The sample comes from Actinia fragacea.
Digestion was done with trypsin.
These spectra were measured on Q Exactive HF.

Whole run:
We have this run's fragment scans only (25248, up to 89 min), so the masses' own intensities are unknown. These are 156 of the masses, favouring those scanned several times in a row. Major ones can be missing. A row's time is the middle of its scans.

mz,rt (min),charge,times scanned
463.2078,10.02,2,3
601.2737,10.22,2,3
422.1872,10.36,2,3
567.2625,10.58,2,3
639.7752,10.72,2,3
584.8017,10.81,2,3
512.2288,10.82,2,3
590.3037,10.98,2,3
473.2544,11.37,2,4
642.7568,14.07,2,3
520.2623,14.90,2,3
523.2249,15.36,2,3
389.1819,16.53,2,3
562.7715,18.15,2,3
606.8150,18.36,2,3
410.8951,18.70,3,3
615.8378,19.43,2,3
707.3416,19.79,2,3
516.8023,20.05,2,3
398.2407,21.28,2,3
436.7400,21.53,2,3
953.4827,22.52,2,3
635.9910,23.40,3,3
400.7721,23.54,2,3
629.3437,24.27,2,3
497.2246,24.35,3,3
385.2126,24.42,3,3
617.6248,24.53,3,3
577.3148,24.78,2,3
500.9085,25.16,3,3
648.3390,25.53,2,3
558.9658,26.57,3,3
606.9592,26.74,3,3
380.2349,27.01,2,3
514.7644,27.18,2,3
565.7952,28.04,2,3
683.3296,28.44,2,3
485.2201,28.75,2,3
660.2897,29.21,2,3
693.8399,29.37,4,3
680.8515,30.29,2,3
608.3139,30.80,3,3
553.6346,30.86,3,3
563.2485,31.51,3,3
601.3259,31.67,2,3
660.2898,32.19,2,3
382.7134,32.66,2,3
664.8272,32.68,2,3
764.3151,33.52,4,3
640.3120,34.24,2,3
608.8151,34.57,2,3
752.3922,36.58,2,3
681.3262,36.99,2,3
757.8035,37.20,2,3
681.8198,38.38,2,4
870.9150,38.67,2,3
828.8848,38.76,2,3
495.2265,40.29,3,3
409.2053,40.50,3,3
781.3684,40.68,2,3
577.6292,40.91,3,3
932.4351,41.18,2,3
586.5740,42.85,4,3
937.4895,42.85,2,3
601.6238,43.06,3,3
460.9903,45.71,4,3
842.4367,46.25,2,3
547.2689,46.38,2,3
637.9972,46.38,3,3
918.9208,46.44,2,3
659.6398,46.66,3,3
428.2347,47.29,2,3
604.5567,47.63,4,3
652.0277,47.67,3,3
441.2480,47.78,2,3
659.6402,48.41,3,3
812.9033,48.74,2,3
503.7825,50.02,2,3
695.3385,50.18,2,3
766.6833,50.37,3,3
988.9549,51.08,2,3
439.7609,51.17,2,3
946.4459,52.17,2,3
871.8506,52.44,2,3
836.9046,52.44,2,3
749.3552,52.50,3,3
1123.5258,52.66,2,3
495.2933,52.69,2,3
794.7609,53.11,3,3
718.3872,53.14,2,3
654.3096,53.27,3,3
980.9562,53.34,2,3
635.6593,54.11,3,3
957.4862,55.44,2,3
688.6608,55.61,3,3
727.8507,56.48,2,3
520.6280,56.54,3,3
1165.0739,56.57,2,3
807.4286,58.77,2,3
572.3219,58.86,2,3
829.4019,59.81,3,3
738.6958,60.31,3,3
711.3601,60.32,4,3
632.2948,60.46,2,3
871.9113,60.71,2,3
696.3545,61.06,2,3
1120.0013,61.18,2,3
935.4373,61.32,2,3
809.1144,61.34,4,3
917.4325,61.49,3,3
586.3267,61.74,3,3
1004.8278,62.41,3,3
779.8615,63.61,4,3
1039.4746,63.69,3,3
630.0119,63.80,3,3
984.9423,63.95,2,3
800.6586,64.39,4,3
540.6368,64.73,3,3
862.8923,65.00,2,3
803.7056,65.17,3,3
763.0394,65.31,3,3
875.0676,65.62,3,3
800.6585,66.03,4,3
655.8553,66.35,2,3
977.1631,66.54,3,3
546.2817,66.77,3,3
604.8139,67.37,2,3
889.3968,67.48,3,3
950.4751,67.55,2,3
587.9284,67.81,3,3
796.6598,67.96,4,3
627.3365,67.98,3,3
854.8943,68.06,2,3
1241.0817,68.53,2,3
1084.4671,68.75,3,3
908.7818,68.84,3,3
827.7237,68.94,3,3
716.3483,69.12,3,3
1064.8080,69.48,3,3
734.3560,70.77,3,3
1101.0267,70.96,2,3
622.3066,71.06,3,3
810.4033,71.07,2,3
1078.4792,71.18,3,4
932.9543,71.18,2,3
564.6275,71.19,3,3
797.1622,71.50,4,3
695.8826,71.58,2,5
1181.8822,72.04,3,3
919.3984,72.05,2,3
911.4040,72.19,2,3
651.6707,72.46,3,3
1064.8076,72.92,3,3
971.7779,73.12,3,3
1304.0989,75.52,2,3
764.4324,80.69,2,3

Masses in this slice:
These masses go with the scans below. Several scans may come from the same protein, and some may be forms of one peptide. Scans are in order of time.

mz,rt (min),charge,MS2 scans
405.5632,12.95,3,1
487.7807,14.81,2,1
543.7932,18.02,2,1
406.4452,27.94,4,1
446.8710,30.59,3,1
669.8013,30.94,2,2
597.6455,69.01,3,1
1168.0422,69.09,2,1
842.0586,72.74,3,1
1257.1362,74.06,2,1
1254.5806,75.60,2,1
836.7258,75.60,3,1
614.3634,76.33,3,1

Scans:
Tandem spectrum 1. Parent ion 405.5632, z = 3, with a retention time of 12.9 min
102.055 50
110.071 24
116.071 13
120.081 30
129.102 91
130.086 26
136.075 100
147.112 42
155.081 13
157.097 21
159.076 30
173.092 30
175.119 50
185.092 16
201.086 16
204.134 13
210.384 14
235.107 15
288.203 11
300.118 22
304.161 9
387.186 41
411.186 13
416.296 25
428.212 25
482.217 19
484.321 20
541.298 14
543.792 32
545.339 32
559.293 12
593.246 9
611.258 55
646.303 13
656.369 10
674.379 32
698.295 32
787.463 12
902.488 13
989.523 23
Putative IDs: {"KPSDIEEIRK": "secure, 99%"}
From: Pyruvate kinase (LOC116300021, A0A6P8I9C5, Actinia tenebrosa)
Peak identities: {"147.112": "y1", "416.296": "y3", "545.339": "y4", "674.379": "y5", "787.463": "y6", "902.488": "y7", "989.523": "y8", "543.792": "y9 2+", "157.097": "b3 2+", "428.212": "b4", "541.298": "b5", "129.102": "y1-H2O", "130.086": "y1-NH3", "656.369": "y5-H2O", "411.186": "b4-NH3", "300.118": "int. PSD", "102.055": "imm. E"}

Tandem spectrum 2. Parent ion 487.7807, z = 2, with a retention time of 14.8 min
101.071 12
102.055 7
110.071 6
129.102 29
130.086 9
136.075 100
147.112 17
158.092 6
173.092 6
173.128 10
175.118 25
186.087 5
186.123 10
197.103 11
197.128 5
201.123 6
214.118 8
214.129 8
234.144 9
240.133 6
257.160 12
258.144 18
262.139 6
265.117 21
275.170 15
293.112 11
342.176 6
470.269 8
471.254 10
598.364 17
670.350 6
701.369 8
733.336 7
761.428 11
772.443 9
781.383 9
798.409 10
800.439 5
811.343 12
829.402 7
Putative IDs: {"GRYPVGAVR": "secure, 99%"}
From: Pyruvate kinase (LOC116300021, A0A6P8I9C5, Actinia tenebrosa)
Peak identities: {"175.118": "y1", "598.364": "y6", "761.428": "y7", "214.129": "b2", "701.369": "b7", "800.439": "b8", "158.092": "y1-NH3", "257.160": "y2-NH3", "197.103": "b2-NH3", "772.443": "a8", "197.128": "int. PV", "136.075": "imm. Y"}

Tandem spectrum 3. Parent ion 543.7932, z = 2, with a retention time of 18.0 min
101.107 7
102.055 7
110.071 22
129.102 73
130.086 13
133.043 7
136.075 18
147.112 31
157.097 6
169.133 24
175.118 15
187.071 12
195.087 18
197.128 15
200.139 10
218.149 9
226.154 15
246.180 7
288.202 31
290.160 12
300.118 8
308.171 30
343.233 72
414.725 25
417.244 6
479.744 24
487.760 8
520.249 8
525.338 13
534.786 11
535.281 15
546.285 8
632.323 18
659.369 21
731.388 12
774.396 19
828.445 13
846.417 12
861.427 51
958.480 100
Relative to scan 1, the neutral mass is about 128.10 Da lighter. Shifted by that mass: scan 1's y3 to 288.202 (y2 here), y4 to 417.244 (y3 here), y5 to 546.285 (y4 here), y6 to 659.369 (y5 here), y7 to 774.396 (y6 here).
Putative IDs: {"KPSDIEEIR": "secure, 99%"}
From: Pyruvate kinase (LOC116300021, A0A6P8I9C5, Actinia tenebrosa)
Peak identities: {"175.118": "y1", "288.202": "y2", "417.244": "y3", "546.285": "y4", "659.369": "y5", "774.396": "y6", "861.427": "y7", "958.480": "y8", "479.744": "y8 2+", "226.154": "b2", "101.107": "a1", "534.786": "precursor-H2O 2+", "535.281": "precursor-NH3 2+", "300.118": "int. PSD", "102.055": "imm. E"}

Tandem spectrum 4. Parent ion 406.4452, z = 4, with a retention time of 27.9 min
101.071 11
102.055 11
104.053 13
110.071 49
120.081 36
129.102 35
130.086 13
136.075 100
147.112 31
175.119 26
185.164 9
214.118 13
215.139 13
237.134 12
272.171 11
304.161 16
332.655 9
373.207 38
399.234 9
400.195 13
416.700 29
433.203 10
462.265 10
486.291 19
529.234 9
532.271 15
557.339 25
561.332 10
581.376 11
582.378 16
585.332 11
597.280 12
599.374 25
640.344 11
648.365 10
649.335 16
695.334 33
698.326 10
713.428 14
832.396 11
Putative IDs: {"GARDEYVHYVEER": "secure, 99%"}
From: Pyruvate kinase (LOC116300021, A0A6P8I9C5, Actinia tenebrosa)
Peak identities: {"175.119": "y1", "304.161": "y2", "433.203": "y3", "532.271": "y4", "695.334": "y5", "832.396": "y6", "416.700": "y6 2+", "400.195": "b4", "529.234": "b5", "101.071": "a2", "237.134": "int. VH", "102.055": "imm. E", "110.071": "imm. H", "136.075": "imm. Y"}

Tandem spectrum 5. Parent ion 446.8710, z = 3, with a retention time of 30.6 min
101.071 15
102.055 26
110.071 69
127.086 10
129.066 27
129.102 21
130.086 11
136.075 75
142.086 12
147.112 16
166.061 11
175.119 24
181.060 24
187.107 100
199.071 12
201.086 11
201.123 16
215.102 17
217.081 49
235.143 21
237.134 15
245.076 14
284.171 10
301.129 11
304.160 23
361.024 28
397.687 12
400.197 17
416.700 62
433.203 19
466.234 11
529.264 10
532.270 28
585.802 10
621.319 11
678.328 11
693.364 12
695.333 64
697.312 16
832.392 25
Compared with scan 4, this peptide measures about 284.16 Da lighter. The peaks in common include scan 4's y1, y2, y3, y4, y5, y6 and y6 2+. Shifted by that mass: scan 4's b5 to 245.076 (b2 here).
Putative IDs: {"DEYVHYVEER": "secure, 99%"}
From: Pyruvate kinase (LOC116300021, A0A6P8I9C5, Actinia tenebrosa)
Peak identities: {"175.119": "y1", "304.160": "y2", "433.203": "y3", "532.270": "y4", "695.333": "y5", "832.392": "y6", "416.700": "y6 2+", "466.234": "y7 2+", "245.076": "b2", "217.081": "a2", "237.134": "int. VH", "301.129": "int. HY", "400.197": "int. YVH", "102.055": "imm. E", "110.071": "imm. H", "136.075": "imm. Y"}

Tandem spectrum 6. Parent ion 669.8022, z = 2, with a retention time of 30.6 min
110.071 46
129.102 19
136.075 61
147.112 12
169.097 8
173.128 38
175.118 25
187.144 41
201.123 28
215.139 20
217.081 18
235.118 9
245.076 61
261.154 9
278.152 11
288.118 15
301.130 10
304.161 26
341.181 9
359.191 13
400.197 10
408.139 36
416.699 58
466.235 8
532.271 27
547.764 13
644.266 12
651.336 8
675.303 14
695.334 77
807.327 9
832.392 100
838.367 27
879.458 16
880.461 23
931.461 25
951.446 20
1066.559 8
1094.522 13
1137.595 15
The same neutral mass as scan 5, in a different charge state and at about the same time. The peaks in common include scan 5's b2, y1, y2, y4, y5, y6, y6 2+ and y7 2+.
Putative IDs: {"DEYVHYVEER": "secure, 99%"}
From: Pyruvate kinase (LOC116300021, A0A6P8I9C5, Actinia tenebrosa)
Peak identities: {"175.118": "y1", "304.161": "y2", "532.271": "y4", "695.334": "y5", "832.392": "y6", "416.699": "y6 2+", "931.461": "y7", "466.235": "y7 2+", "1094.522": "y8", "547.764": "y8 2+", "245.076": "b2", "408.139": "b3", "644.266": "b5", "807.327": "b6", "217.081": "a2", "301.130": "int. HY", "400.197": "int. YVH", "110.071": "imm. H", "136.075": "imm. Y"}

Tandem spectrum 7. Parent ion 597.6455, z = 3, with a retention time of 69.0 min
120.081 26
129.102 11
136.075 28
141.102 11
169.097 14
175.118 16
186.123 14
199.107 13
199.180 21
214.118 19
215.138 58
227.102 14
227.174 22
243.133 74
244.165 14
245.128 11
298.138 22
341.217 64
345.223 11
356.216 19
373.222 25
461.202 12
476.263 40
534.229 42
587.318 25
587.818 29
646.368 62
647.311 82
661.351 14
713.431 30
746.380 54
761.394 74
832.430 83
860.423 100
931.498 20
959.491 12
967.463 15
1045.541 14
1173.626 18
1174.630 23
Putative IDs: {"RFDDIVNVADGIMVAR": "secure, 99%"}
From: Pyruvate kinase (LOC116300021, A0A6P8I9C5, Actinia tenebrosa)
Peak identities: {"175.118": "y1", "345.223": "y3", "476.263": "y4", "646.368": "y6", "761.394": "y7", "832.430": "y8", "931.498": "y9", "1045.541": "y10", "534.229": "b4", "647.311": "b5", "746.380": "b6", "860.423": "b7", "959.491": "b8", "186.123": "int. VN-CO", "214.118": "int. VN", "120.081": "imm. F"}
Looks chimeric with: IEIIFPAEYPFKPPK, 3+, precursor 597.00. Ions: b2 243.133, y2 244.165, y3 341.217, b3 356.216, y6 713.431, y10 1173.626

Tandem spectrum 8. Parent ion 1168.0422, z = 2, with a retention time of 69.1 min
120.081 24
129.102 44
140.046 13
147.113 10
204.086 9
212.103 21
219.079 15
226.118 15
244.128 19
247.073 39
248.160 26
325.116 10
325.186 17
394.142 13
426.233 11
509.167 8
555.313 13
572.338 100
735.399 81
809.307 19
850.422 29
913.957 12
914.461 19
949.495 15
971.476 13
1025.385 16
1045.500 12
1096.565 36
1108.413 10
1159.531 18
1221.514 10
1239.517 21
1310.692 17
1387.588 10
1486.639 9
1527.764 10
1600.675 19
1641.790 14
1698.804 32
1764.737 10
Putative IDs: {"DMFDKGDSETIFVDYPNITK": "secure, 99%"}
From: Pyruvate kinase (LOC116300021, A0A6P8I9C5, Actinia tenebrosa)
Peak identities: {"147.113": "y1", "248.160": "y2", "572.338": "y5", "735.399": "y6", "850.422": "y7", "949.495": "y8", "1096.565": "y9", "1310.692": "y11", "1641.790": "y14", "1698.804": "y15", "913.957": "y16 2+", "971.476": "y17 2+", "247.073": "b2", "394.142": "b3", "509.167": "b4", "809.307": "b7", "1025.385": "b9", "1239.517": "b11", "1600.675": "b14", "129.102": "y1-H2O", "555.313": "y5-NH3", "1108.413": "b10-H2O", "1221.514": "b11-H2O", "219.079": "a2", "1159.531": "precursor-NH3 2+", "212.103": "int. PN", "244.128": "int. DK", "325.186": "int. PNI", "426.233": "int. PNIT", "120.081": "imm. F", "914.461": "y16 2+ 13C"}

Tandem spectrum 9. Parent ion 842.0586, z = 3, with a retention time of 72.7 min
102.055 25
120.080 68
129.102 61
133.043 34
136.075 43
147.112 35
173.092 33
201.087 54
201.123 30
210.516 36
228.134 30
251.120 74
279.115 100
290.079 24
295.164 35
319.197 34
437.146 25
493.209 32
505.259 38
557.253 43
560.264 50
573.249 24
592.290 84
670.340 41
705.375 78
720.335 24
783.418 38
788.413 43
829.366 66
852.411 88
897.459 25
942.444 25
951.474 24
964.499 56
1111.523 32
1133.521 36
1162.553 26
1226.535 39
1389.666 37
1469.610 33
Putative IDs: {"AEASDVANAILDGADC[Carbamidomethyl]VM[Oxidation]LSGETAK": "secure, 99%"}
From: Pyruvate kinase (LOC116300021, A0A6P8I9C5, Actinia tenebrosa)
Peak identities: {"147.112": "y1", "319.197": "y3", "505.259": "y5", "592.290": "y6", "705.375": "y7", "852.411": "y8", "951.474": "y9", "1226.535": "y11", "1469.610": "y14", "201.087": "b2", "573.249": "b6", "829.366": "b9", "942.444": "b10", "129.102": "y1-H2O", "201.123": "y2-NH3", "788.413": "y8-CH4SO", "173.092": "a2", "102.055": "imm. E", "133.043": "imm. C(cam)"}

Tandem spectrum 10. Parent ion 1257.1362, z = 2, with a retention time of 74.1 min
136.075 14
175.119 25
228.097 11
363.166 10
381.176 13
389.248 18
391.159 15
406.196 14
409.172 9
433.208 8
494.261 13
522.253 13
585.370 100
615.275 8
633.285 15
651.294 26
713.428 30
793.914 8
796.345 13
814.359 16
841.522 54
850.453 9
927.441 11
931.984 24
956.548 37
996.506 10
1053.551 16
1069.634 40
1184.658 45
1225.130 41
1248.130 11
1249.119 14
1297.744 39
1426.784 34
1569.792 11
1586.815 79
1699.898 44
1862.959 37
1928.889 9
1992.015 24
Putative IDs: {"ASSYLEYLC[Carbamidomethyl]ELDIDKQPVTIR": "secure, 99%"}
From: Pyruvate kinase (LOC116300021, A0A6P8I9C5, Actinia tenebrosa)
Peak identities: {"175.119": "y1", "389.248": "y3", "585.370": "y5", "713.428": "y6", "841.522": "y7", "956.548": "y8", "1069.634": "y9", "1184.658": "y10", "1297.744": "y11", "1426.784": "y12", "1586.815": "y13", "793.914": "y13 2+", "1699.898": "y14", "850.453": "y14 2+", "1862.959": "y15", "931.984": "y15 2+", "1992.015": "y16", "996.506": "y16 2+", "409.172": "b4", "522.253": "b5", "651.294": "b6", "814.359": "b7", "927.441": "b8", "1928.889": "b16", "1569.792": "y13-NH3", "228.097": "b3-H2O", "391.159": "b4-H2O", "633.285": "b6-H2O", "796.345": "b7-H2O", "381.176": "a4", "494.261": "a5", "1248.130": "precursor-H2O 2+", "406.196": "int. YLE", "136.075": "imm. Y"}

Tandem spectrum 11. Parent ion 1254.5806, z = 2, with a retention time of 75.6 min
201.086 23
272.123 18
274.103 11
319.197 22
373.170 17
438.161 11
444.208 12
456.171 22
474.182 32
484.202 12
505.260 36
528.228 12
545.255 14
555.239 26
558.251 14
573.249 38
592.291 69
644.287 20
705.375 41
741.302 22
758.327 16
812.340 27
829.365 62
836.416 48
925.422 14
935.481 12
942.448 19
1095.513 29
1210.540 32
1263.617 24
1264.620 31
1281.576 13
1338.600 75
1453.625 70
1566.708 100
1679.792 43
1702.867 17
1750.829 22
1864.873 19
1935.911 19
Compared with scan 9, this peptide measures about 16.01 Da lighter. Recurring here: that scan's b2, b6, b9, b10, y3, y5, y6 and y7. Moved by the same mass: scan 9's y8 to 836.416, y9 to 935.481, y11 to 1210.540, y14 to 1453.625.
Putative IDs: {"AEASDVANAILDGADC[Carbamidomethyl]VMLSGETAK": "secure, 99%"}
From: Pyruvate kinase (LOC116300021, A0A6P8I9C5, Actinia tenebrosa)
Peak identities: {"319.197": "y3", "505.260": "y5", "592.291": "y6", "705.375": "y7", "836.416": "y8", "935.481": "y9", "1095.513": "y10", "1210.540": "y11", "1281.576": "y12", "1338.600": "y13", "1453.625": "y14", "1566.708": "y15", "1679.792": "y16", "1750.829": "y17", "1864.873": "y18", "1935.911": "y19", "201.086": "b2", "272.123": "b3", "474.182": "b5", "573.249": "b6", "644.287": "b7", "758.327": "b8", "829.365": "b9", "942.448": "b10", "456.171": "b5-H2O", "555.239": "b6-H2O", "741.302": "b8-NH3", "812.340": "b9-NH3", "925.422": "b10-NH3", "545.255": "a6", "274.103": "int. ASD", "373.170": "int. ASDV"}

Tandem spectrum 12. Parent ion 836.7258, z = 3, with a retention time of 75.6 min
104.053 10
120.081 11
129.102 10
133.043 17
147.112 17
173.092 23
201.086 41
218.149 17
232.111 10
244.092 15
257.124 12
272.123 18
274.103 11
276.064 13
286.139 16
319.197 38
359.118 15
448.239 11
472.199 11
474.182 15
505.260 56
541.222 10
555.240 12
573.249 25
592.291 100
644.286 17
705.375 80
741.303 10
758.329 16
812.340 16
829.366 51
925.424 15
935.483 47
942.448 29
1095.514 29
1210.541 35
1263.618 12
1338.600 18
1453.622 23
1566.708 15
The same neutral mass as scan 11, in a different charge state and at about the same time. Shared peaks include that scan's y6, y7, y9, y10, y11, y13, y14 and y15.
Putative IDs: {"AEASDVANAILDGADC[Carbamidomethyl]VMLSGETAK": "secure, 99%"}
From: Pyruvate kinase (LOC116300021, A0A6P8I9C5, Actinia tenebrosa)
Peak identities: {"147.112": "y1", "218.149": "y2", "319.197": "y3", "448.239": "y4", "505.260": "y5", "592.291": "y6", "705.375": "y7", "935.483": "y9", "1095.514": "y10", "1210.541": "y11", "1338.600": "y13", "1453.622": "y14", "1566.708": "y15", "201.086": "b2", "272.123": "b3", "474.182": "b5", "573.249": "b6", "644.286": "b7", "758.329": "b8", "829.366": "b9", "942.448": "b10", "129.102": "y1-H2O", "555.240": "b6-H2O", "741.303": "b8-NH3", "812.340": "b9-NH3", "925.424": "b10-NH3", "173.092": "a2", "244.092": "int. DGA", "257.124": "int. ANA", "274.103": "int. ASD", "276.064": "int. DC[Carbamidomethyl]", "286.139": "int. DVA", "359.118": "int. DGAD", "104.053": "imm. M", "133.043": "imm. C(cam)"}

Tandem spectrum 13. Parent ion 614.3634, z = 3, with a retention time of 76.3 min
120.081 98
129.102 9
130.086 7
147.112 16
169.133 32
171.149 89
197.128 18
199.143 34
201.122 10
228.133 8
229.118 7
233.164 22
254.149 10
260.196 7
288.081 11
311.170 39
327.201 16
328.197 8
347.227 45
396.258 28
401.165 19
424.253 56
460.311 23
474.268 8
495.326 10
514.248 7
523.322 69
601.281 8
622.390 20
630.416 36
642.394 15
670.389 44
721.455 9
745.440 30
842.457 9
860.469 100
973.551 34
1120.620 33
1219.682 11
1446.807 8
Putative IDs: {"VVPVGGIVFIDDGLISLK": "secure, 99%"}
From: Pyruvate kinase (LOC116300021, A0A6P8I9C5, Actinia tenebrosa)
Peak identities: {"147.112": "y1", "260.196": "y2", "347.227": "y3", "460.311": "y4", "630.416": "y6", "745.440": "y7", "860.469": "y8", "973.551": "y9", "1120.620": "y10", "1219.682": "y11", "1446.807": "y14", "199.143": "b2", "622.390": "b7", "721.455": "b8", "129.102": "y1-H2O", "130.086": "y1-NH3", "842.457": "y8-H2O", "171.149": "a2", "169.133": "int. VP-CO", "197.128": "int. VP", "201.122": "int. IS", "228.133": "int. GGI", "229.118": "int. ID", "254.149": "int. PVG", "288.081": "int. DDG", "311.170": "int. PVGG", "327.201": "int. VGGI", "401.165": "int. IDDG", "424.253": "int. PVGGI", "523.322": "int. PVGGIV", "120.081": "imm. F"}

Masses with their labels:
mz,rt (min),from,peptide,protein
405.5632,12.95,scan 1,KPSDIEEIRK,Pyruvate kinase (A0A6P8I9C5)
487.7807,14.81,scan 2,GRYPVGAVR,Pyruvate kinase (A0A6P8I9C5)
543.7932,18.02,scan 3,KPSDIEEIR,Pyruvate kinase (A0A6P8I9C5)
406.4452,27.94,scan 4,GARDEYVHYVEER,Pyruvate kinase (A0A6P8I9C5)
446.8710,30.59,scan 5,DEYVHYVEER,Pyruvate kinase (A0A6P8I9C5)
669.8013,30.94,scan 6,DEYVHYVEER,Pyruvate kinase (A0A6P8I9C5)
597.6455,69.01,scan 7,RFDDIVNVADGIMVAR,Pyruvate kinase (A0A6P8I9C5)
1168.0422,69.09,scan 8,DMFDKGDSETIFVDYPNITK,Pyruvate kinase (A0A6P8I9C5)
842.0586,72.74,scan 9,AEASDVANAILDGADC[Carbamidomethyl]VM[Oxidation]LSGETAK,Pyruvate kinase (A0A6P8I9C5)
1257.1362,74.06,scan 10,ASSYLEYLC[Carbamidomethyl]ELDIDKQPVTIR,Pyruvate kinase (A0A6P8I9C5)
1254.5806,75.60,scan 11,AEASDVANAILDGADC[Carbamidomethyl]VMLSGETAK,Pyruvate kinase (A0A6P8I9C5)
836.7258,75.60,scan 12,AEASDVANAILDGADC[Carbamidomethyl]VMLSGETAK,Pyruvate kinase (A0A6P8I9C5)
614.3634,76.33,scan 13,VVPVGGIVFIDDGLISLK,Pyruvate kinase (A0A6P8I9C5)

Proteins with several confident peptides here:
- Scans 1, 2, 3, 4, 5, 6, 7, 8, 9, 10, 11, 12 and 13: 10 peptides of Pyruvate kinase (LOC116300021, A0A6P8I9C5, Actinia tenebrosa). These scans cover residues 5-17, 26-46, 145-182, 245-254, 277-292 and 341-374 of its 553 residues.